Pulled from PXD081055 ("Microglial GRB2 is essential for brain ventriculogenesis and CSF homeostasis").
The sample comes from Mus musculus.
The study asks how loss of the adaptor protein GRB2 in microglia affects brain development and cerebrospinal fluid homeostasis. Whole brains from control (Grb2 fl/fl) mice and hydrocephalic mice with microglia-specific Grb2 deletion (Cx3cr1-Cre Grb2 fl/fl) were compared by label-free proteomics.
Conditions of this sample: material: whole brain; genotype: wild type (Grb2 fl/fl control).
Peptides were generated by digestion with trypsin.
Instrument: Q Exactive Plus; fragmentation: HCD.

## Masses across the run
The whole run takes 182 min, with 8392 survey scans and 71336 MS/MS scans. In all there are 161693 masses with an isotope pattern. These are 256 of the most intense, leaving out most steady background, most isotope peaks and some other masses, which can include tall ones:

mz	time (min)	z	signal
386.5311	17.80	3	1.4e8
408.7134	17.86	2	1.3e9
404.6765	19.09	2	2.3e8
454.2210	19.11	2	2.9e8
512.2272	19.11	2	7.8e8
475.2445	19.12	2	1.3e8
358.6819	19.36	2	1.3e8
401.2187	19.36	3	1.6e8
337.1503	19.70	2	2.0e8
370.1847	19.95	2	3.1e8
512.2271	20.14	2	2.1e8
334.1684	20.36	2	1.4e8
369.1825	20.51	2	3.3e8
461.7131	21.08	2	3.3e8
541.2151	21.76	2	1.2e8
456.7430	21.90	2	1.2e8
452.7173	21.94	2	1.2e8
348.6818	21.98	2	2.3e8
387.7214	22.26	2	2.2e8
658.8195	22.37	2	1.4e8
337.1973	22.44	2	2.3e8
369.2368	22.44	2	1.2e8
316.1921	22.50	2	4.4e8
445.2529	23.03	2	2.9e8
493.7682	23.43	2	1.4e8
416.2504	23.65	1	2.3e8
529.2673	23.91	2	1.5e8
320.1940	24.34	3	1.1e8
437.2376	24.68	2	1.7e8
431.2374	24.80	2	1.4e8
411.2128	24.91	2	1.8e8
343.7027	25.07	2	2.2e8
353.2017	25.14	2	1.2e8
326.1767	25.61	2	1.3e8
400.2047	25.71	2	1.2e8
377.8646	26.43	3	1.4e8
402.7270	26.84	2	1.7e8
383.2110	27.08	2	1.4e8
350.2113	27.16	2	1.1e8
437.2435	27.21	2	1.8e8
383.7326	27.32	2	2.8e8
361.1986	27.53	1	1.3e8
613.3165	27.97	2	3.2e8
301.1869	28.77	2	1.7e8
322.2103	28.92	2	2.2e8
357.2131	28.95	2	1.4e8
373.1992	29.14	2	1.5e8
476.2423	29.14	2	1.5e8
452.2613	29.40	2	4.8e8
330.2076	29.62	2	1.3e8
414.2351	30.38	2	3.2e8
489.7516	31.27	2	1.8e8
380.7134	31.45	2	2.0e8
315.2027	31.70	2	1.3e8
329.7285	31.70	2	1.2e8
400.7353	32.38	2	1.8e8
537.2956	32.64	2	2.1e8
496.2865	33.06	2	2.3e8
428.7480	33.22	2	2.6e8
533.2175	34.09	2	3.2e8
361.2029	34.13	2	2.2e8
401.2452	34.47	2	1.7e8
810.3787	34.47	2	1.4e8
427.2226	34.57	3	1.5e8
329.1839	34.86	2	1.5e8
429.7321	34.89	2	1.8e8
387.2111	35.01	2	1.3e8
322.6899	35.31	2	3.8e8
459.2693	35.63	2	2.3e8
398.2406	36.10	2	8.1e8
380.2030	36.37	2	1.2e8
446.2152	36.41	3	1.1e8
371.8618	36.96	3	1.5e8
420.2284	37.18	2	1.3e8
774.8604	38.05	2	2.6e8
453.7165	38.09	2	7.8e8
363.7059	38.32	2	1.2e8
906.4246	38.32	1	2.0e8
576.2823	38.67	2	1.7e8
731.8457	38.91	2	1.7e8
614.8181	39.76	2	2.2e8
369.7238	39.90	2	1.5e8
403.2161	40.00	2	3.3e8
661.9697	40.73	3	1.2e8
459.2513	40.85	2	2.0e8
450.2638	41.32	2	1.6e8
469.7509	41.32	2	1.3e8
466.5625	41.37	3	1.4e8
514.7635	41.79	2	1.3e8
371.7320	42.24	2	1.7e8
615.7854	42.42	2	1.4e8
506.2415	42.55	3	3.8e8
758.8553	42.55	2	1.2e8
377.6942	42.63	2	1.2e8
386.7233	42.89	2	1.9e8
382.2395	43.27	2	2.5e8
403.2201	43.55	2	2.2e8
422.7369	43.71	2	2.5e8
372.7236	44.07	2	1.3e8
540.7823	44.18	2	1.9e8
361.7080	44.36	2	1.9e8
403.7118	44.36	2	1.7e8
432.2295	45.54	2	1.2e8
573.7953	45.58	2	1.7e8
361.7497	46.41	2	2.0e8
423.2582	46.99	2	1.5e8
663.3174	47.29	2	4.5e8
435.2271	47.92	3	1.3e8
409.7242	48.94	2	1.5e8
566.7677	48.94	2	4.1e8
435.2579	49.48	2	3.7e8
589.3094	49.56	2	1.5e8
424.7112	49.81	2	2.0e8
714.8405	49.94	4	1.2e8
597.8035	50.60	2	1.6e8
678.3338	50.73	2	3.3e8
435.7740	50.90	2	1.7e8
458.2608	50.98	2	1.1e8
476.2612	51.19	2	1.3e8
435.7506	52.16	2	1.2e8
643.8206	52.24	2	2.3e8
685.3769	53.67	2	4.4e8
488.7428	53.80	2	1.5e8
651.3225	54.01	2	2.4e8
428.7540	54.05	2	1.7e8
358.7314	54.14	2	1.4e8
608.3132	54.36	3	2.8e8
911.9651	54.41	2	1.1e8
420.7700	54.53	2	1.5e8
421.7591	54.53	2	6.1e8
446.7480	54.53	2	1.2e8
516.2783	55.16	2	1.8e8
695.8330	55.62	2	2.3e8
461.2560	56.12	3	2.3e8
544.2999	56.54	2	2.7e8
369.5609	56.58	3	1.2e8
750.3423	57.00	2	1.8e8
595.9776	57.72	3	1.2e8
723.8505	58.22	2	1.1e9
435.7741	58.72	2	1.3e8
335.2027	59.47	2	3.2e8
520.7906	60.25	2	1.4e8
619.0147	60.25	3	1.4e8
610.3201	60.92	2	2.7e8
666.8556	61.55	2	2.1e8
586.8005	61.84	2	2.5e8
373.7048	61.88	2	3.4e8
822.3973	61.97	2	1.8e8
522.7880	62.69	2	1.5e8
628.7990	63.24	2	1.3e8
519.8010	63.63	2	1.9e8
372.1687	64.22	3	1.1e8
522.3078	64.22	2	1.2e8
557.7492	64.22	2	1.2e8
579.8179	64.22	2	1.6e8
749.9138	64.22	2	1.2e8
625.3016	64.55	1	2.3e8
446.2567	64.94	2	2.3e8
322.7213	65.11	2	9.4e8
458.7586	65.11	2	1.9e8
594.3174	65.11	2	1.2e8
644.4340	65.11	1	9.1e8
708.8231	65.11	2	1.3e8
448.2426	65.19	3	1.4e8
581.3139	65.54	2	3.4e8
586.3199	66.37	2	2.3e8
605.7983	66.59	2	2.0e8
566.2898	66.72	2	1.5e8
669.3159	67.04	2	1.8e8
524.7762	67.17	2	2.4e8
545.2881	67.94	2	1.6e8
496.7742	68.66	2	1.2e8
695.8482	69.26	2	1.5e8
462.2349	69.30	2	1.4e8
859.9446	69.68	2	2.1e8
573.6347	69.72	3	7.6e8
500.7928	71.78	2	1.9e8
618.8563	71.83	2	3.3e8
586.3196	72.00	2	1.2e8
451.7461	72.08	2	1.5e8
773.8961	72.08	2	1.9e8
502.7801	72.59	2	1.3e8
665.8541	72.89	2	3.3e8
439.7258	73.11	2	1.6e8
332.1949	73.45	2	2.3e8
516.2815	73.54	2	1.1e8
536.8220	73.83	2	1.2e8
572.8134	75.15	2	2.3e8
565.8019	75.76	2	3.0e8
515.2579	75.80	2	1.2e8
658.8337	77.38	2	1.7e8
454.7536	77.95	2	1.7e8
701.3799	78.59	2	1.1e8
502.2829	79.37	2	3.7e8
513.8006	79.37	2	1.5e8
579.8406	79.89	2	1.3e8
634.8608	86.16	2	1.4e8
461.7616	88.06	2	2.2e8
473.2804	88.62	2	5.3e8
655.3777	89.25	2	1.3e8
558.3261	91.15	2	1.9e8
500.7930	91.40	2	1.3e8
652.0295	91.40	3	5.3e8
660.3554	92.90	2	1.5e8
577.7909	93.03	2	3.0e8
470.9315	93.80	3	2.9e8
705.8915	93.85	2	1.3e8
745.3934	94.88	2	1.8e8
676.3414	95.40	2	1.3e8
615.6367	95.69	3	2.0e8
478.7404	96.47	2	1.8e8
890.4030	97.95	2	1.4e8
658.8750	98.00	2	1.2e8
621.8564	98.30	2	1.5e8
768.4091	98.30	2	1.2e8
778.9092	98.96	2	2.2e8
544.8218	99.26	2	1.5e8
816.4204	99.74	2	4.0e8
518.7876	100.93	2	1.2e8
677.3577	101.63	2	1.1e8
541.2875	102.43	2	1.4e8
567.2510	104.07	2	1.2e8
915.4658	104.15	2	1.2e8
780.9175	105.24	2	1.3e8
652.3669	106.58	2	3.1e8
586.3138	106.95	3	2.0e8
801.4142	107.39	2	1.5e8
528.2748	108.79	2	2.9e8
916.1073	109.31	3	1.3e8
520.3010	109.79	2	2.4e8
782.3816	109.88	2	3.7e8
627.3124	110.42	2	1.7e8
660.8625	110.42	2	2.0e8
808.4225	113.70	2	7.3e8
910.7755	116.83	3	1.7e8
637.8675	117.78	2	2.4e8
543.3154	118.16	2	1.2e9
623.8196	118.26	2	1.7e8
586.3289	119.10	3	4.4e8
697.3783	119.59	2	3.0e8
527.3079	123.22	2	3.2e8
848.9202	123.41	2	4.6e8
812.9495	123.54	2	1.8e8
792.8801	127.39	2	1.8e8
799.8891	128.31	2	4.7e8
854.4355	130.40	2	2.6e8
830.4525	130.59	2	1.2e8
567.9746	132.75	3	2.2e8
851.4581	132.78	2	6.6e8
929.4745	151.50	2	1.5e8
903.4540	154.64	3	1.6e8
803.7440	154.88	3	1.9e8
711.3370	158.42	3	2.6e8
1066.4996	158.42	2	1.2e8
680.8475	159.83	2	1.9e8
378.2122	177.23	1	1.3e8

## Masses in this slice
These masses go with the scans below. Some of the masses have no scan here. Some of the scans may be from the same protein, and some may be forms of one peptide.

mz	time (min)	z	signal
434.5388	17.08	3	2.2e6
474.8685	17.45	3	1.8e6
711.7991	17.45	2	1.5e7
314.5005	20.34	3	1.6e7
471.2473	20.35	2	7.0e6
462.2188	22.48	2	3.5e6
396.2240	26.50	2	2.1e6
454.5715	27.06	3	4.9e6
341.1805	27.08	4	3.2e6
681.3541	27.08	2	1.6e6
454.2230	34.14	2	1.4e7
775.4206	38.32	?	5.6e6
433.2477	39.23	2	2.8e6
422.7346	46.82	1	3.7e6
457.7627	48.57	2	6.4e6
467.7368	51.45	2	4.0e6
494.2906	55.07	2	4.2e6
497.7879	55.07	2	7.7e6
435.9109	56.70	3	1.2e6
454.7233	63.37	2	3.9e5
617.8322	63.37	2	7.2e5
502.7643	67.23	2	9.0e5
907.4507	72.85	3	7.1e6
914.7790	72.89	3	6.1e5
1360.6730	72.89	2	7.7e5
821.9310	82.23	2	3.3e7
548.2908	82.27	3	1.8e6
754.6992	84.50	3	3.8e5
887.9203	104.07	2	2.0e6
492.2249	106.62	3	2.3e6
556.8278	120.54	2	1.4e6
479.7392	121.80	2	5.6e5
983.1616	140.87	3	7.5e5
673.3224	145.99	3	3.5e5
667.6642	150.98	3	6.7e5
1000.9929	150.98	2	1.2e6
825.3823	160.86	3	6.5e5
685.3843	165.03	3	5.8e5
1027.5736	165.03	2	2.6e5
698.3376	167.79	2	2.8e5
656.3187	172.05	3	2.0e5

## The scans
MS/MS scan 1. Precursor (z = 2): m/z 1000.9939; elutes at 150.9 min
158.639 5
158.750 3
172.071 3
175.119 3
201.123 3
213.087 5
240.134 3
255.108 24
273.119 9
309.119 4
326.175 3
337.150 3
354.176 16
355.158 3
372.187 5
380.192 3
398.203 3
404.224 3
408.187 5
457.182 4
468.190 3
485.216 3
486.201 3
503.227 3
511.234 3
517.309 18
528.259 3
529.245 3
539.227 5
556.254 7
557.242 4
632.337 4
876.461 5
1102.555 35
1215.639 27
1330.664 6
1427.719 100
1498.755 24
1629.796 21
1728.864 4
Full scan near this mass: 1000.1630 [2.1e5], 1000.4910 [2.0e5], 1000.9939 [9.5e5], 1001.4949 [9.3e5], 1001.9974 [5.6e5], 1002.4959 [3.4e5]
Hits:
1) NGTVMAPDLPEMLDLAGTR, firm
Protein: Microtubule-associated protein 2 (Map2, P20357)
Fragment matches: [(172.071, "b2"), (175.119, "y1"), (201.123, "int. TV"), (213.087, "int. PD"), (255.108, "b3-H2O"), (273.119, "b3"), (354.176, "b4-H2O"), (355.158, "b4-NH3"), (372.187, "b4"), (404.224, "y4"), (485.216, "b5-H2O"), (486.201, "b5-NH3"), (503.227, "b5"), (517.309, "y5"), (556.254, "b6-H2O"), (557.242, "b6-NH3"), (632.337, "y6"), (876.461, "y8"), (1102.555, "y10"), (1215.639, "y11"), (1330.664, "y12"), (1427.719, "y13"), (1498.755, "y14"), (1629.796, "y15"), (1728.864, "y16")]

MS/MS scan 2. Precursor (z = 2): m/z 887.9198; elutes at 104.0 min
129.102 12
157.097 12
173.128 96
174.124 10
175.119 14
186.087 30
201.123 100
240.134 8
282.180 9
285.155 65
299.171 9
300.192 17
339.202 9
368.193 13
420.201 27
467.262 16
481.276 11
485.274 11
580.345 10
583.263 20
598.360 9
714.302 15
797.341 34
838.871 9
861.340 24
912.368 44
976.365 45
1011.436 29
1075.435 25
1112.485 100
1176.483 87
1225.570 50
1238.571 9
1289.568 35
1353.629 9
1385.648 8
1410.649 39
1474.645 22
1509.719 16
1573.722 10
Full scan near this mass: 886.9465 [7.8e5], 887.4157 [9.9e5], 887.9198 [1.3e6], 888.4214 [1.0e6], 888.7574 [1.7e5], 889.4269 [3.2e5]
Hits: none found

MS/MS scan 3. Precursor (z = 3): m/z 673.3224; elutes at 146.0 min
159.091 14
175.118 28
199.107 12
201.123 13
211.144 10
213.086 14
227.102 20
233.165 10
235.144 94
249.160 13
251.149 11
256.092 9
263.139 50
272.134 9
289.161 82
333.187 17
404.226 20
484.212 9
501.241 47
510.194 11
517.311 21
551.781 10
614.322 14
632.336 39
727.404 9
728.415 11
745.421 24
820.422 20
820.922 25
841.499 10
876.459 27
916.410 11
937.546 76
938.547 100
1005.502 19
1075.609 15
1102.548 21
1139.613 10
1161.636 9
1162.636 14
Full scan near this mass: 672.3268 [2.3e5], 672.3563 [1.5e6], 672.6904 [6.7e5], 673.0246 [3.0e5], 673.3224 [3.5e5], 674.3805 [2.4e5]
Compared with scan 1, the neutral mass is about 16.97 Da heavier. Shared peaks include that scan's y1, y4, y5, y6, y8 and y10.
Hits:
1) N(+0.98)GTVM(+15.99)APDLPEMLDLAGTR, good
Protein: Microtubule-associated protein 2 (Map2, P20357)
Fragment matches: [(175.118, "y1"), (256.092, "b3-H2O"), (333.187, "y3"), (404.226, "y4"), (517.311, "y5"), (551.781, "y10 2+"), (614.322, "y6-H2O"), (632.336, "y6"), (727.404, "y7-H2O"), (745.421, "y7"), (876.459, "y8"), (916.410, "b9"), (1005.502, "y9"), (1102.548, "y10")]

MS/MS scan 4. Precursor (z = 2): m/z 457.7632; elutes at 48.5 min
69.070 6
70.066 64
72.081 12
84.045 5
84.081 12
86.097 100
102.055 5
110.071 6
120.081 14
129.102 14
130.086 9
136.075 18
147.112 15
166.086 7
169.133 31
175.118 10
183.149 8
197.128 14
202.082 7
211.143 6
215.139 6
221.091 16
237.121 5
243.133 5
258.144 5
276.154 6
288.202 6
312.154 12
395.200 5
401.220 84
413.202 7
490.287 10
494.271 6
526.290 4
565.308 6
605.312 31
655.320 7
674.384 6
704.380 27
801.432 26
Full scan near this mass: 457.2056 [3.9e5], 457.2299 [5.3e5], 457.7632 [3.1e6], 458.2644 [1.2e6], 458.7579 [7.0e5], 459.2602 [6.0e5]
Hits:
1) IPVDTLEK, firm
Protein: Complex I assembly factor ACAD9, mitochondrial (Acad9, Q8JZN5)
Fragment matches: [(70.066, "immonium P"), (72.081, "immonium V"), (84.045, "immonium E-H2O"), (84.081, "immonium K-NH3"), (86.097, "immonium L/I"), (102.055, "immonium E"), (129.102, "y1-H2O"), (130.086, "y1-NH3"), (147.112, "y1"), (169.133, "int. PV-CO"), (183.149, "a2"), (197.128, "int. PV"), (211.143, "b2"), (215.139, "int. TL"), (243.133, "int. LE"), (258.144, "y2-H2O"), (276.154, "y2"), (312.154, "int. PVD"), (401.220, "y7 2+"), (413.202, "int. PVDT"), (490.287, "y4"), (526.290, "b5"), (605.312, "y5"), (704.380, "y6"), (801.432, "y7")]

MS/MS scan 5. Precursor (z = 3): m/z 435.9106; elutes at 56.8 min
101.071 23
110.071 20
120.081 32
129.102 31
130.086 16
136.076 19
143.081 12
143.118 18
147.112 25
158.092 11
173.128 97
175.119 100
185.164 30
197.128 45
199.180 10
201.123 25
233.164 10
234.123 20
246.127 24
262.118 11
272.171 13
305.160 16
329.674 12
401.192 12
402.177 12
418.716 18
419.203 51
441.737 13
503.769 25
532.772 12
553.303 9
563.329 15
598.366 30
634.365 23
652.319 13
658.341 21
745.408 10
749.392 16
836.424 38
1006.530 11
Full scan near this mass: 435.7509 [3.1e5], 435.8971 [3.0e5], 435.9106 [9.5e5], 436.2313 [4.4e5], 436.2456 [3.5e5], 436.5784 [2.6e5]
Hits:
1) TVVGLSDAYKPR, firm
Protein: Coiled-coil domain-containing protein 93 (Ccdc93, Q7TQK5)
Fragment matches: [(136.076, "immonium Y"), (158.092, "y1-NH3"), (173.128, "a2"), (175.119, "y1"), (201.123, "b2"), (272.171, "y2"), (418.716, "y7 2+"), (503.769, "y9 2+"), (553.303, "y10 2+"), (563.329, "y4"), (634.365, "y5"), (749.392, "y6"), (836.424, "y7"), (1006.530, "y9")]

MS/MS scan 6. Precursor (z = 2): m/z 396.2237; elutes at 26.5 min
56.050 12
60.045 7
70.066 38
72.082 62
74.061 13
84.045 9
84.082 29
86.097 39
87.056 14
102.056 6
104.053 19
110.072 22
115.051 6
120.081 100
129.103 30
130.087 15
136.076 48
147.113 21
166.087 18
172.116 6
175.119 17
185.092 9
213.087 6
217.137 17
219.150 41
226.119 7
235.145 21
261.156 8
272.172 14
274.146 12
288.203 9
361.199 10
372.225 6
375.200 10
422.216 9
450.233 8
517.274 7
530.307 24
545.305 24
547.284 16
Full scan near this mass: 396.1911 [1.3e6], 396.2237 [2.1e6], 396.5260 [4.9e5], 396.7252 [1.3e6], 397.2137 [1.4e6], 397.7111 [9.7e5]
Hits:
1) VFQVGNK, good
Protein: Phospholipid-transporting ATPase ABCA3 (Abca3, Q8R420)
Fragment matches: [(72.082, "immonium V"), (84.045, "immonium Q-NH3"), (84.082, "immonium K-NH3"), (87.056, "immonium N"), (120.081, "immonium F"), (129.103, "y1-H2O"), (130.087, "y1-NH3"), (147.113, "y1"), (219.150, "a2"), (261.156, "y2"), (375.200, "b3"), (545.305, "y5")]

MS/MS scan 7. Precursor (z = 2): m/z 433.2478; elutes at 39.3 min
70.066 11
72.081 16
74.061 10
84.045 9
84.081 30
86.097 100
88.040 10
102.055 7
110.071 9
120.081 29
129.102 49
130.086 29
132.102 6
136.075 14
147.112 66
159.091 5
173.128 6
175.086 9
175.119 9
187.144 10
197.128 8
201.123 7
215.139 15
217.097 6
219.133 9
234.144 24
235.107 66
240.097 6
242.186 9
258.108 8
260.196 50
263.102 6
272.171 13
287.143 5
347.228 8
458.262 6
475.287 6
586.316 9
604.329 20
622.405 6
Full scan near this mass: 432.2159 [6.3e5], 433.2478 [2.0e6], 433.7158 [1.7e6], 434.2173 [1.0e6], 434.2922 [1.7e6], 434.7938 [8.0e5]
Hits:
1) TFILNEK selected as M+1, tentative
Fragment matches: [(74.061, "a1"), (84.045, "immonium E-H2O"), (84.081, "immonium K-NH3"), (86.097, "immonium L/I"), (102.055, "immonium E"), (120.081, "immonium F"), (129.102, "y1-H2O"), (130.086, "y1-NH3"), (147.112, "y1"), (475.287, "b4")]

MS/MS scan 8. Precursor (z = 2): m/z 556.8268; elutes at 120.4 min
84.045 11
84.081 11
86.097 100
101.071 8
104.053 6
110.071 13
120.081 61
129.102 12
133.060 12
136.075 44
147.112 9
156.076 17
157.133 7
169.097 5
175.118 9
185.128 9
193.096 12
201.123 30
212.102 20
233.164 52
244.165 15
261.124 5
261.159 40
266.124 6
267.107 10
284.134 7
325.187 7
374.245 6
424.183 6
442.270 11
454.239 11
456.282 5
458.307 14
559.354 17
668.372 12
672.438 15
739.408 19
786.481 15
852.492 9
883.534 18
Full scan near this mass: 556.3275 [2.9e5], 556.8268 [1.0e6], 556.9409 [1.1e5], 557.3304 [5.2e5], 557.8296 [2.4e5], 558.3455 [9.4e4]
Hits:
1) LFIALTGLQH, firm
Protein: Complex I assembly factor ACAD9, mitochondrial (Acad9, Q8JZN5)
Fragment matches: [(84.045, "immonium Q-NH3"), (86.097, "immonium L/I"), (101.071, "immonium Q"), (110.071, "immonium H"), (120.081, "immonium F"), (156.076, "y1"), (157.133, "int. IA-CO"), (185.128, "int. IA"), (233.164, "a2"), (261.159, "b2"), (266.124, "y2-H2O"), (267.107, "y2-NH3"), (284.134, "y2"), (374.245, "b3"), (454.239, "y4"), (668.372, "y6"), (739.408, "y7"), (852.492, "y8")]

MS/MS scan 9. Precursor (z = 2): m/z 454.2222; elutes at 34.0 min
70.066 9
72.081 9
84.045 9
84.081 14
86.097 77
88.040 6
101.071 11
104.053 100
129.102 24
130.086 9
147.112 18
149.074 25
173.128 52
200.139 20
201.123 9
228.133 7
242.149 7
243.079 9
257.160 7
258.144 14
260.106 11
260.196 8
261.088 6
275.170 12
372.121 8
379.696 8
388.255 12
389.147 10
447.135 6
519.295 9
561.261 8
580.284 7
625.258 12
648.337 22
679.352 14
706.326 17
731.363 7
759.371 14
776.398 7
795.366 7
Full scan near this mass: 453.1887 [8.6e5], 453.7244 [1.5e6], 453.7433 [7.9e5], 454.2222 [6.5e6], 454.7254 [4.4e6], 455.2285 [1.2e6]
Hits:
1) MQEMLQK, firm
Protein: Septin-5 (Septin5, Q9Z2Q6)
Fragment matches: [(84.045, "immonium E-H2O"), (84.081, "immonium K-NH3"), (86.097, "immonium L/I"), (101.071, "immonium Q"), (104.053, "immonium M"), (129.102, "y1-H2O"), (130.086, "y1-NH3"), (147.112, "y1"), (242.149, "int. LQ"), (243.079, "b2-NH3"), (257.160, "y2-H2O"), (258.144, "y2-NH3"), (260.106, "b2"), (261.088, "int. EM"), (275.170, "y2"), (372.121, "b3-NH3"), (379.696, "y6-H2O 2+"), (388.255, "y3"), (389.147, "b3"), (519.295, "y4"), (648.337, "y5"), (759.371, "y6-NH3"), (776.398, "y6")]

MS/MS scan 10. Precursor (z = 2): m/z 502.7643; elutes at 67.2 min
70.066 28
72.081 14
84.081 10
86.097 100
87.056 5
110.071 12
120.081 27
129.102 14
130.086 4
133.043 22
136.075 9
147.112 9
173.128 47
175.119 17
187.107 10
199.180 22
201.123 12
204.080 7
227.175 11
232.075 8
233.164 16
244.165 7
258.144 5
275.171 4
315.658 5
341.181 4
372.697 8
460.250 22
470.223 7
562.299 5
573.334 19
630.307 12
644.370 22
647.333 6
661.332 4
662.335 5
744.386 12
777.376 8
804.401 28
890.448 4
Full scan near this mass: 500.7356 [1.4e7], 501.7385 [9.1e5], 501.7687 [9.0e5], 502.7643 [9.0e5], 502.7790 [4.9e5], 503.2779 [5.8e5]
Hits:
1) SLC(+57.02)ALGIDR, firm
Protein: G-protein coupled receptor 37-like 1 (Gpr37l1, Q99JG2)
Fragment matches: [(86.097, "immonium L/I"), (133.043, "immonium C(cam)"), (173.128, "a2"), (175.119, "y1"), (201.123, "b2"), (204.080, "int. C(+57.02)A-CO"), (232.075, "int. C(+57.02)A"), (460.250, "y4"), (573.334, "y5"), (644.370, "y6"), (804.401, "y7")]

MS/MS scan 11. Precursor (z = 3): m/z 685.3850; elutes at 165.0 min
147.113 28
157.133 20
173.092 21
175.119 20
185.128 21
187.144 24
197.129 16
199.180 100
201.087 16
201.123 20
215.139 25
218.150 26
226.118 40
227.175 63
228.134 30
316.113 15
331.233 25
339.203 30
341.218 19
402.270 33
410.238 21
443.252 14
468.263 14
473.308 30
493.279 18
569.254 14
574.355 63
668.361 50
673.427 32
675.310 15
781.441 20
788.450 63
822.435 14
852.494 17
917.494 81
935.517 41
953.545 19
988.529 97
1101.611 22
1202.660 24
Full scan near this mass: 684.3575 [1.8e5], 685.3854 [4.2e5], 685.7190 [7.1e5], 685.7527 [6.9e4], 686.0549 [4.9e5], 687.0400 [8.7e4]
Hits:
1) LLESPQLATLAEDVTAALAK, firm
Protein: Microtubule-associated protein 2 (Map2, P20357)
Fragment matches: [(147.113, "y1"), (157.133, "int. LA-CO"), (173.092, "int. AT"), (185.128, "int. LA"), (187.144, "int. TL-CO"), (197.129, "int. TL-H2O"), (199.180, "a2"), (201.087, "int. AE"), (201.123, "y2-NH3"), (215.139, "int. TL"), (218.150, "y2"), (226.118, "int. PQ"), (227.175, "b2"), (316.113, "int. AED"), (331.233, "y3"), (339.203, "int. PQL"), (402.270, "y4"), (410.238, "int. PQLA"), (443.252, "b4"), (473.308, "y5"), (574.355, "y6"), (668.361, "b6"), (673.427, "y7"), (781.441, "b7"), (788.450, "y8"), (917.494, "y9"), (935.517, "b9-H2O"), (988.529, "y10"), (1101.611, "y11"), (1202.660, "y12")]

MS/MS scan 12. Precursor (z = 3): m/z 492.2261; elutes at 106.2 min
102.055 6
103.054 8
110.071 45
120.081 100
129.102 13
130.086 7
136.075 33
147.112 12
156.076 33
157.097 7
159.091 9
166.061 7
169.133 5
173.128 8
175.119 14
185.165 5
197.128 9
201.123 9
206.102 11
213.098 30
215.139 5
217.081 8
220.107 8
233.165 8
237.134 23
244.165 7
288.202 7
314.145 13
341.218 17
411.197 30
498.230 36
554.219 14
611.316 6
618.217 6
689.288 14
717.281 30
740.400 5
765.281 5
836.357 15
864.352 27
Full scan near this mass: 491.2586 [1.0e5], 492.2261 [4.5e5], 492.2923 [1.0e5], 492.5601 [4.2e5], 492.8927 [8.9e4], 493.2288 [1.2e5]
Hits: unassigned

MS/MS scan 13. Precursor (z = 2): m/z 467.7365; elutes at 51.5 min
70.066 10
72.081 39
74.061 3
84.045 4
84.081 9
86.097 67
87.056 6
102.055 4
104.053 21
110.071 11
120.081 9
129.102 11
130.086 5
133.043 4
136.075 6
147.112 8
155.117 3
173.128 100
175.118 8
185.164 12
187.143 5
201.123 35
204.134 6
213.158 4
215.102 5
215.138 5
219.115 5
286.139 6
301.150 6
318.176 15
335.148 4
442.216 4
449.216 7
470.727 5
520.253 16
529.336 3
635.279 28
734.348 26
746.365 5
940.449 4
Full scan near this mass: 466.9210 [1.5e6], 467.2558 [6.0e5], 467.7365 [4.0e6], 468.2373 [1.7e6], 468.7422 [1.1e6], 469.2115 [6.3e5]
Hits:
1) LSVDC(+57.02)VNK, fair
Protein: Isoform 2 of Synaptoporin (Synpr, Q8BGN8-2) (or a close relative), if the peptide is right
Fragment matches: [(72.081, "immonium V"), (84.081, "immonium K-NH3"), (86.097, "immonium L/I"), (87.056, "immonium N"), (129.102, "y1-H2O"), (130.086, "y1-NH3"), (133.043, "immonium C(cam)"), (147.112, "y1"), (173.128, "a2"), (201.123, "b2"), (215.102, "int. VD"), (520.253, "y4"), (635.279, "y5"), (734.348, "y6")]

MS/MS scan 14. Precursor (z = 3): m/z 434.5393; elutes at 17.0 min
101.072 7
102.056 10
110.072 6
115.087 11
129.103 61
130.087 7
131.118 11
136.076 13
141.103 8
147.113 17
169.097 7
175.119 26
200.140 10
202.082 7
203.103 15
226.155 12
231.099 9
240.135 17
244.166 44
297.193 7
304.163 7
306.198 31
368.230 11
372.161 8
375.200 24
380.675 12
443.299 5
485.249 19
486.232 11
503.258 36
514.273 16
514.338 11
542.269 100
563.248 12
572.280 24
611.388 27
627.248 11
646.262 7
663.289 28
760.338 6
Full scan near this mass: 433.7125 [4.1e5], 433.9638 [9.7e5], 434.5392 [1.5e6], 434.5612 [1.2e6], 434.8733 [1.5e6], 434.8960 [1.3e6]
Hits:
1) RPSSGGPC(+57.02)QAER, firm
Protein: Neurexin-2 (Nrxn2, E9Q7X7)
Fragment matches: [(101.072, "immonium Q"), (102.056, "immonium E"), (175.119, "y1"), (202.082, "int. SGG"), (304.163, "y2"), (372.161, "y6-NH3 2+"), (375.200, "y3"), (380.675, "y6 2+"), (485.249, "b5"), (486.232, "y4-NH3"), (503.258, "y4"), (514.273, "a6"), (542.269, "b6"), (646.262, "y5-NH3"), (663.289, "y5"), (760.338, "y6")]

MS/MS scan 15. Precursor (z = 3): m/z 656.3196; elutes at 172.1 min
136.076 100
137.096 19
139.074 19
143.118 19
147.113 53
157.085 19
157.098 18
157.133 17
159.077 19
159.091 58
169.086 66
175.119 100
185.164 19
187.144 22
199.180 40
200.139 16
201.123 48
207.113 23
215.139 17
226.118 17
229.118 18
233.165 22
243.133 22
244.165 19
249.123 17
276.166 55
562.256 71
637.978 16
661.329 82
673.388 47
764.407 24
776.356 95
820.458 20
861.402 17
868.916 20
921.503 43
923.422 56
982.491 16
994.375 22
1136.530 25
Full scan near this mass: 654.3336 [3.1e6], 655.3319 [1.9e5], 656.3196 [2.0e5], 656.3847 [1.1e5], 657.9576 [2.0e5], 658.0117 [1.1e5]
Hits: no peptide assigned

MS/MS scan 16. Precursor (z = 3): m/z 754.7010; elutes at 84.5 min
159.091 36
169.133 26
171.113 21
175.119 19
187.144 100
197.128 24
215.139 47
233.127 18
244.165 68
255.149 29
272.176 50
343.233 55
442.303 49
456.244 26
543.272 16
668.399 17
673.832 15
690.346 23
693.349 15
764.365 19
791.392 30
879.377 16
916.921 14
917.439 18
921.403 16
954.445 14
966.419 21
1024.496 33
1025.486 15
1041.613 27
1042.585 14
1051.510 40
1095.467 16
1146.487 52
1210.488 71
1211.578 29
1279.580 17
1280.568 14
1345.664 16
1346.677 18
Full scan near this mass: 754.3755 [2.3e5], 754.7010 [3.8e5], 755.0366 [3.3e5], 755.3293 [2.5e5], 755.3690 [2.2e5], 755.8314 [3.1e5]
Hits:
1) VASQVHAFQENPYTFSPDPK, good
Protein: Kinase non-catalytic C-lobe domain-containing protein 1 (Kndc1, Q0KK55)
Fragment matches: [(171.113, "b2"), (244.165, "y2"), (456.244, "y4"), (543.272, "y5"), (690.346, "y6"), (791.392, "y7"), (1051.510, "y9"), (1211.578, "b11")]

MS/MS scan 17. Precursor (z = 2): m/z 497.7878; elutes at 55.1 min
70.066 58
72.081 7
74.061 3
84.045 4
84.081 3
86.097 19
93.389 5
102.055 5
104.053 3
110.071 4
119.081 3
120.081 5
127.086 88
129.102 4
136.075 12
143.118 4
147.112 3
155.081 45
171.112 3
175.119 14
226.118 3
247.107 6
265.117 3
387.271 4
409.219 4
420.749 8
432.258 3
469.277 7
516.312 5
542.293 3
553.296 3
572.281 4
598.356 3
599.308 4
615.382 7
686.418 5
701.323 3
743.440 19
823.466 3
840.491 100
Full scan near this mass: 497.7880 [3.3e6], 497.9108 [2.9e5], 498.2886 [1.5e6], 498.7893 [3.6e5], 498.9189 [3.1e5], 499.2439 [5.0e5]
Hits:
1) GPPGAVEVIR, firm
Protein: Neurexin-2 (Nrxn2, E9Q7X7)
Fragment matches: [(70.066, "immonium P"), (72.081, "immonium V"), (84.045, "immonium E-H2O"), (86.097, "immonium L/I"), (102.055, "immonium E"), (127.086, "a2"), (143.118, "int. AV-CO"), (155.081, "b2"), (171.112, "int. AV"), (175.119, "y1"), (226.118, "int. PGA"), (387.271, "y3"), (420.749, "y8 2+"), (469.277, "y9 2+"), (516.312, "y4"), (553.296, "int. PGAVEV"), (598.356, "y5-NH3"), (615.382, "y5"), (686.418, "y6"), (743.440, "y7"), (823.466, "y8-NH3"), (840.491, "y8")]

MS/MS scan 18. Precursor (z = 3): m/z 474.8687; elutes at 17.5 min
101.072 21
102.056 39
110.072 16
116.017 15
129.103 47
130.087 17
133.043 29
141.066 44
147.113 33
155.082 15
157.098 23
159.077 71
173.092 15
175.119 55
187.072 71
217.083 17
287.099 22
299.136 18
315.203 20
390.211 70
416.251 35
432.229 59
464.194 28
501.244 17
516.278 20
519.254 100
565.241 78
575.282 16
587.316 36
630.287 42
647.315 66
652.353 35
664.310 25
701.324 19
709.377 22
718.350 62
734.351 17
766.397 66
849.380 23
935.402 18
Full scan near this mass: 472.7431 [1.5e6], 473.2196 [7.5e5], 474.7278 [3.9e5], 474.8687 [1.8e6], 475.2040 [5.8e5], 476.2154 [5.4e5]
Hits:
1) GEEATGC(+57.02)AQESQR, firm
Protein: CaM kinase-like vesicle-associated protein (Camkv, Q3UHL1)
Fragment matches: [(101.072, "immonium Q"), (102.056, "immonium E"), (133.043, "immonium C(cam)"), (155.082, "int. AT-H2O"), (159.077, "a2"), (173.092, "int. AT"), (175.119, "y1"), (187.072, "b2"), (217.083, "int. ES"), (390.211, "y3"), (501.244, "y4-H2O"), (519.254, "y4"), (630.287, "y5-NH3"), (647.315, "y5"), (701.324, "y6-NH3"), (718.350, "y6"), (935.402, "y8")]

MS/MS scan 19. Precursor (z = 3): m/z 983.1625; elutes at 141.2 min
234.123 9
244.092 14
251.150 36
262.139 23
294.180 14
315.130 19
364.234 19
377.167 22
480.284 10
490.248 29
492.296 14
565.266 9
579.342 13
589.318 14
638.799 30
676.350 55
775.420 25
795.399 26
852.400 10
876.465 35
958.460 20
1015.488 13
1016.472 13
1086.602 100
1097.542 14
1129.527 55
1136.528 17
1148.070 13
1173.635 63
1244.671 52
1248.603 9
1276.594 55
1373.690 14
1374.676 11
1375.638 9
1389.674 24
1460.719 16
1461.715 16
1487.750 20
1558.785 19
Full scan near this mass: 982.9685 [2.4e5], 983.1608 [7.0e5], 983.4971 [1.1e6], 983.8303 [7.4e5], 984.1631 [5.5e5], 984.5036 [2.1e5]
Hits:
1) LHLQSTDYGNFLANEASPLTVSVIDDK, firm
Protein: V-type proton ATPase subunit d 1 (Atp6v0d1, P51863)
Fragment matches: [(244.092, "int. NE"), (251.150, "b2"), (262.139, "y2"), (315.130, "int. ANE"), (364.234, "b3"), (377.167, "y3"), (490.248, "y4"), (492.296, "b4"), (565.266, "b10 2+"), (589.318, "y5"), (638.799, "b11 2+"), (676.350, "y6"), (775.420, "y7"), (795.399, "b7"), (852.400, "b15 2+"), (876.465, "y8"), (958.460, "b8"), (1015.488, "b9"), (1086.602, "y10"), (1129.527, "b10"), (1173.635, "y11"), (1244.671, "y12"), (1248.603, "a11"), (1276.594, "b11"), (1389.674, "b12"), (1460.719, "b13"), (1461.715, "b13 isotope"), (1487.750, "y14"), (1558.785, "y15")]

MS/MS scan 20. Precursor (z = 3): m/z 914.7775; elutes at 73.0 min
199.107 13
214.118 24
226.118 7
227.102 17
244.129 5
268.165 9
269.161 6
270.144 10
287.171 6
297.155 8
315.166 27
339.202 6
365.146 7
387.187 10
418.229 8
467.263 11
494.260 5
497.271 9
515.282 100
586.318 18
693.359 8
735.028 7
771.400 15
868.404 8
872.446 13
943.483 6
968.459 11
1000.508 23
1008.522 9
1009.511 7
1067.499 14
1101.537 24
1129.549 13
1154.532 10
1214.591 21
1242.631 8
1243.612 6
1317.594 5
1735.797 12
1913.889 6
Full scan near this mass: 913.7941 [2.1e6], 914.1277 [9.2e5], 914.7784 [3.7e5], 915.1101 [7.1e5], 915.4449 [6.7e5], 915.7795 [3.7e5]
Hits:
1) AAATPEPAVAQPDSTALEGATGQAPPSSK, carrying a sodium ion in place of a proton (+21.982 Da) at an undetermined site, tentative
Protein: CaM kinase-like vesicle-associated protein (Camkv, Q3UHL1), if the peptide is right
Fragment matches: [(199.107, "int. TP"), (214.118, "b3"), (226.118, "int. QP"), (227.102, "int. PE"), (244.129, "int. AAT"), (268.165, "int. PAV"), (270.144, "int. ATP"), (287.171, "a4"), (297.155, "b4-H2O"), (315.166, "b4"), (339.202, "int. PAVA"), (418.229, "y4"), (467.263, "int. PAVAQ"), (494.260, "int. PEPAV"), (497.271, "y5-H2O"), (515.282, "y5"), (586.318, "y6"), (771.400, "y8"), (868.404, "y18 2+"), (872.446, "y9"), (943.483, "y10"), (1000.508, "y11"), (1101.537, "y23 2+"), (1129.549, "y12"), (1214.591, "y25 2+"), (1242.631, "y13"), (1735.797, "y18")]

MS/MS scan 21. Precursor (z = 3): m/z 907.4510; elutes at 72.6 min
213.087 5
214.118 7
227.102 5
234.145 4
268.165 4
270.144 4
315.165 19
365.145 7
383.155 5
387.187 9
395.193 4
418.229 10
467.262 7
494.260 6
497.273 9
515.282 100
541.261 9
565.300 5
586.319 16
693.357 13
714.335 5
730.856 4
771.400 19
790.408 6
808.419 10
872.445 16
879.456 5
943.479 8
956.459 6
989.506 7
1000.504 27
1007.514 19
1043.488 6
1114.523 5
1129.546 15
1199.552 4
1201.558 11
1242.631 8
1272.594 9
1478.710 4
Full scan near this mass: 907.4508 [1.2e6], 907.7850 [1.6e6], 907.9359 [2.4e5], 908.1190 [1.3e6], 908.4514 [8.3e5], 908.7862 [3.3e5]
Hits:
1) AAATPEPAVAQPDSTALEGATGQAPPSSK, firm
Protein: CaM kinase-like vesicle-associated protein (Camkv, Q3UHL1)
Fragment matches: [(213.087, "int. PD"), (214.118, "b3"), (227.102, "int. PE"), (234.145, "y2"), (268.165, "int. PAV"), (270.144, "int. ATP"), (315.165, "b4"), (395.193, "int. PEPA"), (418.229, "y4"), (467.262, "int. PAVAQ"), (494.260, "int. PEPAV"), (497.273, "y5-H2O"), (515.282, "y5"), (541.261, "b6"), (565.300, "int. PEPAVA"), (586.319, "y6"), (771.400, "y8"), (790.408, "b9-H2O"), (808.419, "b9"), (872.445, "y9"), (879.456, "b10"), (943.479, "y10"), (989.506, "b11-H2O"), (1000.504, "y11"), (1007.514, "b11"), (1129.546, "y12"), (1242.631, "y13"), (1478.710, "b16")]

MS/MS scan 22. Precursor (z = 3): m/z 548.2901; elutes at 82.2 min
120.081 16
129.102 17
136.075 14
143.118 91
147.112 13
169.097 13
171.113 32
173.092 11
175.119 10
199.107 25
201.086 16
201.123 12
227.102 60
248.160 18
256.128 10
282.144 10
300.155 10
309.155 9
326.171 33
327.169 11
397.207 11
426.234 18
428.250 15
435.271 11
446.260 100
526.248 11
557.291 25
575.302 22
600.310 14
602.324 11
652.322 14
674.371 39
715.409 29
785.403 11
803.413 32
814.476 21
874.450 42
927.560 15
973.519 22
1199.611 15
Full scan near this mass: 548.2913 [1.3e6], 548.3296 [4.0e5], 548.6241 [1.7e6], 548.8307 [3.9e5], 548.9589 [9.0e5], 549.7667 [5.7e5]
Hits:
1) GLSSVPEVAEVEPTTK, firm
Protein: Microtubule-associated protein 2 (Map2, P20357)
Fragment matches: [(129.102, "y1-H2O"), (143.118, "a2"), (147.112, "y1"), (171.113, "b2"), (173.092, "int. AE-CO"), (199.107, "int. PT"), (201.086, "int. AE"), (201.123, "int. LS"), (227.102, "int. PE"), (248.160, "y2"), (282.144, "int. EVA-H2O"), (300.155, "int. EVA"), (326.171, "int. VPE"), (327.169, "b4-H2O"), (397.207, "int. PEVA"), (426.234, "b5-H2O"), (428.250, "y4-H2O"), (446.260, "y4"), (526.248, "int. PEVAE"), (557.291, "y5-H2O"), (575.302, "y5"), (600.310, "y11 2+"), (674.371, "y6"), (785.403, "y7-H2O"), (803.413, "y7"), (874.450, "y8"), (973.519, "y9"), (1199.611, "y11")]
Another precursor seems to contribute: APLVLEQGLR [z=2] - b2 169.097, y1 175.119, y5 602.324, y6 715.409, y7 814.476, y8 927.560

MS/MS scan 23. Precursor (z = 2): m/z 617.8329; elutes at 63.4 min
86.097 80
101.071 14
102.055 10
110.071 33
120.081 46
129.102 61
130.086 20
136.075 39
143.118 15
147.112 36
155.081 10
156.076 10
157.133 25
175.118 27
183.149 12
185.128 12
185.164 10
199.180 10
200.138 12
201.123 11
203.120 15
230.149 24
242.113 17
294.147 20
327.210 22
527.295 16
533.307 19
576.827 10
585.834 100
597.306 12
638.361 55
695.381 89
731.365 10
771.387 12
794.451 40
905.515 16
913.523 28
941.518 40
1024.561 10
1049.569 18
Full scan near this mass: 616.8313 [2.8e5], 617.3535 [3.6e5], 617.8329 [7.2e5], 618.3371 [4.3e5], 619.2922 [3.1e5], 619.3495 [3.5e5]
Hits:
1) GLRPVDVGFM(+15.99)K, firm
Protein: Septin-5 (Septin5, Q9Z2Q6)
Fragment matches: [(86.097, "immonium L/I"), (120.081, "immonium F"), (129.102, "y1-H2O"), (130.086, "y1-NH3"), (143.118, "a2"), (147.112, "y1"), (230.149, "y2-CH4SO"), (294.147, "y2"), (327.210, "b3"), (533.307, "y5-CH4SO"), (585.834, "parent-CH4SO 2+"), (597.306, "y5"), (638.361, "b6"), (794.451, "b8"), (913.523, "a9"), (941.518, "b9"), (1024.561, "b10-CH4SO")]

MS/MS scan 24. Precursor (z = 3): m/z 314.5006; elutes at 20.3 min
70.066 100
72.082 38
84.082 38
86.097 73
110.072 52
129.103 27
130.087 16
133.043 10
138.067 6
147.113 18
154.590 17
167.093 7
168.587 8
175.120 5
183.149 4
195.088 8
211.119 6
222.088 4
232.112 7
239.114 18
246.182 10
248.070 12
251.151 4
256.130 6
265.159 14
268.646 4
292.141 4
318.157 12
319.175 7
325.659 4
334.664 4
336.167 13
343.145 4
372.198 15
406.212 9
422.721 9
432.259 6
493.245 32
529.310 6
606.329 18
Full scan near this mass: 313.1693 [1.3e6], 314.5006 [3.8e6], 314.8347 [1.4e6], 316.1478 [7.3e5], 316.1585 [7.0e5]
Hits:
1) PTHLSC(+57.02)VK, firm
Protein: Microtubule-associated protein 2 (Map2, P20357)
Fragment matches: [(70.066, "immonium P"), (72.082, "immonium V"), (84.082, "immonium K-NH3"), (86.097, "immonium L/I"), (110.072, "immonium H"), (129.103, "y1-H2O"), (130.087, "y1-NH3"), (133.043, "immonium C(cam)"), (147.113, "y1"), (168.587, "b3 2+"), (211.119, "int. TH-CO"), (239.114, "int. TH"), (246.182, "y2"), (248.070, "int. SC(+57.02)"), (251.151, "int. HL"), (268.646, "b5 2+"), (318.157, "b3-H2O"), (336.167, "b3"), (372.198, "y6 2+"), (406.212, "y3"), (422.721, "y7 2+"), (493.245, "y4"), (606.329, "y5")]

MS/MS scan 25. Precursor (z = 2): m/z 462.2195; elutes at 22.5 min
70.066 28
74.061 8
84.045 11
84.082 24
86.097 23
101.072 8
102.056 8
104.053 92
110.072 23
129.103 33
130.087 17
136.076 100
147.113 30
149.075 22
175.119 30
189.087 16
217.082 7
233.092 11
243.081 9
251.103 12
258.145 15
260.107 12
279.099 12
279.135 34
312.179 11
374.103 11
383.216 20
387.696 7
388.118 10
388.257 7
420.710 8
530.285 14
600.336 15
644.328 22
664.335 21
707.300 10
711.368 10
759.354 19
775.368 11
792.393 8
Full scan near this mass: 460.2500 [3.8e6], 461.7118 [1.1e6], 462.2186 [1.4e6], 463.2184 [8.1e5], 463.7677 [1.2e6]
Relative to scan 9, the neutral mass is about 15.99 Da heavier. Recurring here: that scan's b2, y1 and y3. Shifted by that mass: scan 9's y5 to 664.335, y6 to 792.393.
Hits:
1) MQEM(+15.99)LQK, firm
Protein: Septin-5 (Septin5, Q9Z2Q6)
Fragment matches: [(84.045, "immonium E-H2O"), (84.082, "immonium K-NH3"), (86.097, "immonium L/I"), (101.072, "immonium Q"), (102.056, "immonium E"), (104.053, "immonium M"), (129.103, "y1-H2O"), (130.087, "y1-NH3"), (147.113, "y1"), (243.081, "b2-NH3"), (258.145, "y2-NH3"), (260.107, "b2"), (387.696, "y6-H2O 2+"), (388.257, "y3"), (600.336, "y5-CH4SO"), (664.335, "y5"), (775.368, "y6-NH3"), (792.393, "y6")]

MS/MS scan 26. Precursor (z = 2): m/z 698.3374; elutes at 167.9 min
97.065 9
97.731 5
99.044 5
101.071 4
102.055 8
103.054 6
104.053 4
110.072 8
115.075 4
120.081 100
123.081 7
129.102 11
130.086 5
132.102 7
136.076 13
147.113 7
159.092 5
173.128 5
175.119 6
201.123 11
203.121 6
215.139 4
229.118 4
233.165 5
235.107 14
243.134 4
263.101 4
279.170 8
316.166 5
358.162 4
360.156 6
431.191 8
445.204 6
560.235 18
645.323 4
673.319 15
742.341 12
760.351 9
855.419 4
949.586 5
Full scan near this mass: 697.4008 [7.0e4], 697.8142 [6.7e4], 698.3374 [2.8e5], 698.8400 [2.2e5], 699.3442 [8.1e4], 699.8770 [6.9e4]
Hits:
1) DPFAELSLEDFL, firm
Protein: Phosphatidylinositol binding clathrin assembly protein (Picalm, A0A1L1SUR7)
Fragment matches: [(102.055, "immonium E"), (120.081, "immonium F"), (132.102, "y1"), (173.128, "int. LS-CO"), (201.123, "int. LS"), (215.139, "int. EL-CO"), (235.107, "int. DF-CO"), (243.134, "int. EL"), (263.101, "int. DF"), (279.170, "y2"), (316.166, "int. PFA"), (358.162, "int. LED"), (360.156, "b3"), (431.191, "b4"), (445.204, "int. PFAE"), (560.235, "b5"), (645.323, "a6"), (673.319, "b6"), (742.341, "b7-H2O"), (760.351, "b7"), (855.419, "b8-H2O")]

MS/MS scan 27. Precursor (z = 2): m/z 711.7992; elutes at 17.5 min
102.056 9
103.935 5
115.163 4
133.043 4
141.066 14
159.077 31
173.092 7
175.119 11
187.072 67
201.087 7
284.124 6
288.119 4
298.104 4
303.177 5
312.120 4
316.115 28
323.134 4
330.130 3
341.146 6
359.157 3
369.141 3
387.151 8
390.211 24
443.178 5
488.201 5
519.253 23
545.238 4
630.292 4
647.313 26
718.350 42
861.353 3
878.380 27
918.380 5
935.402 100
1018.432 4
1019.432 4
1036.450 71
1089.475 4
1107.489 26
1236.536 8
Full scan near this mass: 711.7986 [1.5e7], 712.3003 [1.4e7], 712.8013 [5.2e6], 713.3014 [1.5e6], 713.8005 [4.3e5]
The same neutral mass as scan 18, in a different charge state and at about the same time. Shared peaks include that scan's b2, y1, y3, y4, y5, y6 and y8.
Hits:
1) GEEATGC(+57.02)AQESQR, firm
Protein: CaM kinase-like vesicle-associated protein (Camkv, Q3UHL1)
Fragment matches: [(102.056, "immonium E"), (133.043, "immonium C(cam)"), (159.077, "a2"), (173.092, "int. AT"), (175.119, "y1"), (187.072, "b2"), (201.087, "int. EA"), (288.119, "a3"), (298.104, "b3-H2O"), (303.177, "y2"), (312.120, "int. EEA-H2O"), (316.115, "b3"), (330.130, "int. EEA"), (359.157, "a4"), (369.141, "b4-H2O"), (387.151, "b4"), (390.211, "y3"), (488.201, "b5"), (519.253, "y4"), (545.238, "y10-H2O 2+"), (630.292, "y5-NH3"), (647.313, "y5"), (718.350, "y6"), (861.353, "y7-NH3"), (878.380, "y7"), (918.380, "y8-NH3"), (935.402, "y8"), (1018.432, "y9-H2O"), (1019.432, "y9-NH3"), (1036.450, "y9"), (1089.475, "y10-H2O"), (1107.489, "y10"), (1236.536, "y11")]

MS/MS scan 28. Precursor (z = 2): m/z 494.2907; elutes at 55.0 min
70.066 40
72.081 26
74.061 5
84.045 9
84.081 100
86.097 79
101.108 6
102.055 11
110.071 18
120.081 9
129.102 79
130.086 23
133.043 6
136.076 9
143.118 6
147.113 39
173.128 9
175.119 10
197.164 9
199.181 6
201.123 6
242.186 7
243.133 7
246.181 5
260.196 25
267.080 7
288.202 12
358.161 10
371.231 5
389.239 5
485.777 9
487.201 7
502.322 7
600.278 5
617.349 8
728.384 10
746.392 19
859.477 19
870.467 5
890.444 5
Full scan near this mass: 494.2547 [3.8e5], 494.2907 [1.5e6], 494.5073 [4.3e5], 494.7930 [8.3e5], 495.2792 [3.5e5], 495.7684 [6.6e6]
Hits:
1) KLEDLELK, firm
Protein: Serine/threonine-protein phosphatase 2A 56 kDa regulatory subunit epsilon isoform (Ppp2r5e, Q61151)
Fragment matches: [(84.045, "immonium E-H2O"), (84.081, "immonium K-NH3"), (86.097, "immonium L/I"), (101.108, "a1"), (102.055, "immonium E"), (129.102, "y1-H2O"), (130.086, "y1-NH3"), (147.113, "y1"), (242.186, "b2"), (260.196, "y2"), (358.161, "int. LED"), (371.231, "b3"), (389.239, "y3"), (485.777, "parent-NH3 2+"), (487.201, "int. EDLE"), (502.322, "y4"), (617.349, "y5"), (728.384, "b6"), (746.392, "y6"), (859.477, "y7")]

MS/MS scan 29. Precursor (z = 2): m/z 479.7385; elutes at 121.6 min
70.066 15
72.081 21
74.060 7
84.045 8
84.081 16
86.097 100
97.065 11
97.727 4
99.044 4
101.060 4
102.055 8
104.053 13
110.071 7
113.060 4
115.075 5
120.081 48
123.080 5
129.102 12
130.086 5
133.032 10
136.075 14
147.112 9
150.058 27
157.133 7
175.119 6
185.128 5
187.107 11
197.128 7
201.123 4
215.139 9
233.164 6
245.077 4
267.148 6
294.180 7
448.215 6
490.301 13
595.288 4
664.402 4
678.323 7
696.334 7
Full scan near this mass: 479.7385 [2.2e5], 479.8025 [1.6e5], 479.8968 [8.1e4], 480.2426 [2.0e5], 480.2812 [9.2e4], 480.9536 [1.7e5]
Hits:
1) KGFDFTLM, fair
Protein: Septin-5 (Septin5, Q9Z2Q6) (or a close relative), if the peptide is right
Fragment matches: [(74.060, "immonium T"), (84.081, "immonium K-NH3"), (86.097, "immonium L/I"), (104.053, "immonium M"), (120.081, "immonium F"), (150.058, "y1"), (197.128, "int. TL-H2O"), (215.139, "int. TL"), (448.215, "b4"), (595.288, "b5"), (678.323, "b6-H2O"), (696.334, "b6")]

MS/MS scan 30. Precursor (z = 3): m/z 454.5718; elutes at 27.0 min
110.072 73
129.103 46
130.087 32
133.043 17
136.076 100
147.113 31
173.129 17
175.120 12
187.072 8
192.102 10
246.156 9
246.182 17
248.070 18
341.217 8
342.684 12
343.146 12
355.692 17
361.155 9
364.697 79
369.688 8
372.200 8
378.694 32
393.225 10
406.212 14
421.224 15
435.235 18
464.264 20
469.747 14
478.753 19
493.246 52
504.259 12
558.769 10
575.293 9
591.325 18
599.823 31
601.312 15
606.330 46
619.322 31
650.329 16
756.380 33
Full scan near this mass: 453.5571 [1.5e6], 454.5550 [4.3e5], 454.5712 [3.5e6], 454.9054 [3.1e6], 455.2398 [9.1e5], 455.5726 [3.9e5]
Relative to scan 24, the neutral mass is about 420.21 Da heavier. Shared peaks include scan 24's y1, y2, y3, y4, y5 and y6 2+. Shifted by that mass, divided by the ion's charge: that scan's b3 to 756.380 (b6 here), b3 2+ to 378.694 (b6 2+ here), b5 2+ to 478.753 (b8 2+ here).
Hits:
1) YTRPTHLSC(+57.02)VK, firm
Protein: Microtubule-associated protein 2 (Map2, P20357)
Fragment matches: [(110.072, "immonium H"), (129.103, "y1-H2O"), (130.087, "y1-NH3"), (133.043, "immonium C(cam)"), (136.076, "immonium Y"), (147.113, "y1"), (246.182, "y2"), (248.070, "int. SC(+57.02)"), (343.146, "int. LSC(+57.02)-H2O"), (361.155, "int. LSC(+57.02)"), (369.688, "b6-H2O 2+"), (372.200, "y6 2+"), (378.694, "b6 2+"), (393.225, "a3"), (406.212, "y3"), (421.224, "b3"), (435.235, "b7 2+"), (469.747, "b8-H2O 2+"), (478.753, "b8 2+"), (493.246, "y4"), (558.769, "b9 2+"), (591.325, "a5"), (599.823, "y10 2+"), (601.312, "b5-H2O"), (606.330, "y5"), (619.322, "b5"), (756.380, "b6")]

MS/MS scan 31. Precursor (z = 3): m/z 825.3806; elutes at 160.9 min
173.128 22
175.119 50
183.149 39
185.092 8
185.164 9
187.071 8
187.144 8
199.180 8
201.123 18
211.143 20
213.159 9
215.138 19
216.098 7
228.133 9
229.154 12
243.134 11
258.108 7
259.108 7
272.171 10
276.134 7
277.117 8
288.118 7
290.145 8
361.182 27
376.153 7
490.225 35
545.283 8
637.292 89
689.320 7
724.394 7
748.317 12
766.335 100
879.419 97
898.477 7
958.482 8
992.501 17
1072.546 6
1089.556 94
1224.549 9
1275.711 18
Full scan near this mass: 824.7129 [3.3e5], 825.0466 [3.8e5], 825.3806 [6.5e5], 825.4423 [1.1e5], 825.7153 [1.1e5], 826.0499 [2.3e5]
Hits:
1) FCTLLGGTTADAMCPILEFEADR, good
Protein: V-type proton ATPase subunit d 1 (Atp6v0d1, P51863)
Fragment matches: [(175.119, "y1"), (183.149, "int. PI-CO"), (187.071, "int. AD"), (187.144, "int. TL-CO"), (211.143, "int. PI"), (215.138, "int. TL"), (216.098, "int. GGT"), (228.133, "int. LGG"), (243.134, "int. LE"), (258.108, "int. ADA"), (259.108, "int. EF-H2O"), (277.117, "int. EF"), (288.118, "int. TAD"), (290.145, "y2"), (361.182, "y3"), (490.225, "y4"), (545.283, "y9 2+"), (637.292, "y5"), (766.335, "y6"), (879.419, "y7"), (992.501, "y8"), (1089.556, "y9")]

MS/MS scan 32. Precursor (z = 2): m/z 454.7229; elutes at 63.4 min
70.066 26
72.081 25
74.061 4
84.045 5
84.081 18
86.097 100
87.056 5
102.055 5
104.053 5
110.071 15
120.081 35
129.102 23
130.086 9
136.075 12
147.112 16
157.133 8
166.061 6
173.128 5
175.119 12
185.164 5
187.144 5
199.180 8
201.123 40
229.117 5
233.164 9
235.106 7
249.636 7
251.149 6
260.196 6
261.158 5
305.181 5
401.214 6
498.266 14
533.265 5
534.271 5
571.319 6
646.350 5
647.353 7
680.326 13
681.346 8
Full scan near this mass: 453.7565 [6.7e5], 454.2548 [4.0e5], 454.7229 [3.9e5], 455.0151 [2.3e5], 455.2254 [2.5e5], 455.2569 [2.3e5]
Hits:
1) DISMSDLK, good
Protein: Exocyst complex component (Exoc6, A0A5F8MP92)
Fragment matches: [(84.081, "immonium K-NH3"), (86.097, "immonium L/I"), (104.053, "immonium M"), (129.102, "y1-H2O"), (130.086, "y1-NH3"), (147.112, "y1"), (201.123, "a2"), (229.117, "b2"), (260.196, "y2"), (680.326, "y6")]

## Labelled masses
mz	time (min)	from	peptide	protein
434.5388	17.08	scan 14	RPSSGGPC(+57.02)QAER	Nrxn2
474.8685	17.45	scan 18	GEEATGC(+57.02)AQESQR	Camkv
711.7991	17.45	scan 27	GEEATGC(+57.02)AQESQR	Camkv
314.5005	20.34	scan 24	PTHLSC(+57.02)VK	Map2
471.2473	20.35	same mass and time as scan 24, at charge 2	PTHLSC(+57.02)VK	Map2
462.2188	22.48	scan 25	MQEM(+15.99)LQK	Septin5
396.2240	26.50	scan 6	VFQVGNK	Abca3
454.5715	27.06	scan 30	YTRPTHLSC(+57.02)VK	Map2
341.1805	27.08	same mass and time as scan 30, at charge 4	YTRPTHLSC(+57.02)VK	Map2
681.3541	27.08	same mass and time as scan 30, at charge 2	YTRPTHLSC(+57.02)VK	Map2
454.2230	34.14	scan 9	MQEMLQK	Septin5
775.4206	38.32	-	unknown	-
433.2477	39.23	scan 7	TFILNEK selected as M+1 (only a guess)	-
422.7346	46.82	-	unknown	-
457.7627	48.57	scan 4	IPVDTLEK	Acad9
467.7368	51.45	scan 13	LSVDC(+57.02)VNK (uncertain)	Synpr (or a close relative), if the peptide is right
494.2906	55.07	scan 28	KLEDLELK	Ppp2r5e
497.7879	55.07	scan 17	GPPGAVEVIR	Nrxn2
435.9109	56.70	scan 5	TVVGLSDAYKPR	Ccdc93
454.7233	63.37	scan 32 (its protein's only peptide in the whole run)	DISMSDLK	Exoc6 (rests on one peptide)
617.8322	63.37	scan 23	GLRPVDVGFM(+15.99)K	Septin5
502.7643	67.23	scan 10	SLC(+57.02)ALGIDR	Gpr37l1
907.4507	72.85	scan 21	AAATPEPAVAQPDSTALEGATGQAPPSSK	Camkv
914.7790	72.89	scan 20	AAATPEPAVAQPDSTALEGATGQAPPSSK with a sodium ion in place of a proton (+21.982 Da) (unlocalised) (only a guess)	Camkv, if the peptide is right
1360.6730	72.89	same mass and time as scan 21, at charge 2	AAATPEPAVAQPDSTALEGATGQAPPSSK	Camkv
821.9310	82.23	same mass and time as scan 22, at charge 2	GLSSVPEVAEVEPTTK	Map2
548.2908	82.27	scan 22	GLSSVPEVAEVEPTTK	Map2
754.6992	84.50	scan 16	VASQVHAFQENPYTFSPDPK	Kndc1
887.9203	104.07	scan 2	unknown	-
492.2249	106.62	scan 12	unknown	-
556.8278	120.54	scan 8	LFIALTGLQH	Acad9
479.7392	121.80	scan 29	KGFDFTLM (uncertain)	Septin5 (or a close relative), if the peptide is right
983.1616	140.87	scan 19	LHLQSTDYGNFLANEASPLTVSVIDDK	Atp6v0d1
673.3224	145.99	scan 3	N(+0.98)GTVM(+15.99)APDLPEMLDLAGTR	Map2
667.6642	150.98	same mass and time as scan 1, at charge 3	NGTVMAPDLPEMLDLAGTR	Map2
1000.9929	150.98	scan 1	NGTVMAPDLPEMLDLAGTR	Map2
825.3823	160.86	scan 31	FCTLLGGTTADAMCPILEFEADR	Atp6v0d1
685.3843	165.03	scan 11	LLESPQLATLAEDVTAALAK	Map2
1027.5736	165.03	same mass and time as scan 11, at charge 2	LLESPQLATLAEDVTAALAK	Map2
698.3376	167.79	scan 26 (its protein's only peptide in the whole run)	DPFAELSLEDFL	Picalm (rests on one peptide)
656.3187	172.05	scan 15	unknown	-

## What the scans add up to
- Scans 1, 3, 11, 22, 24 and 30: 5 peptides of Microtubule-associated protein 2 (Map2, P20357). These scans cover residues 800-818, 1020-1035, 1498-1508 and 1806-1825 of its 1828 residues.
- Scans 4 and 8: 2 peptides of Complex I assembly factor ACAD9, mitochondrial (Acad9, Q8JZN5). These scans cover residues 97-104 and 438-447 of its 625 residues.
- Scans 9, 23 and 25: 2 peptides of Septin-5 (Septin5, Q9Z2Q6). These scans cover residues 166-176 and 355-361 of its 369 residues. Scan 29 may belong here too.
- Scans 14 and 17: 2 peptides of Neurexin-2 (Nrxn2, E9Q7X7). These scans cover residues 1470-1481 and 1619-1628 of its 1710 residues.
- Scans 18, 21 and 27: 2 peptides of CaM kinase-like vesicle-associated protein (Camkv, Q3UHL1). These scans cover residues 467-508 of its 512 residues. Scan 20 may belong here too.
- Scans 19 and 31: 2 peptides of V-type proton ATPase subunit d 1 (Atp6v0d1, P51863). These scans cover residues 47-73 and 196-218 of its 351 residues.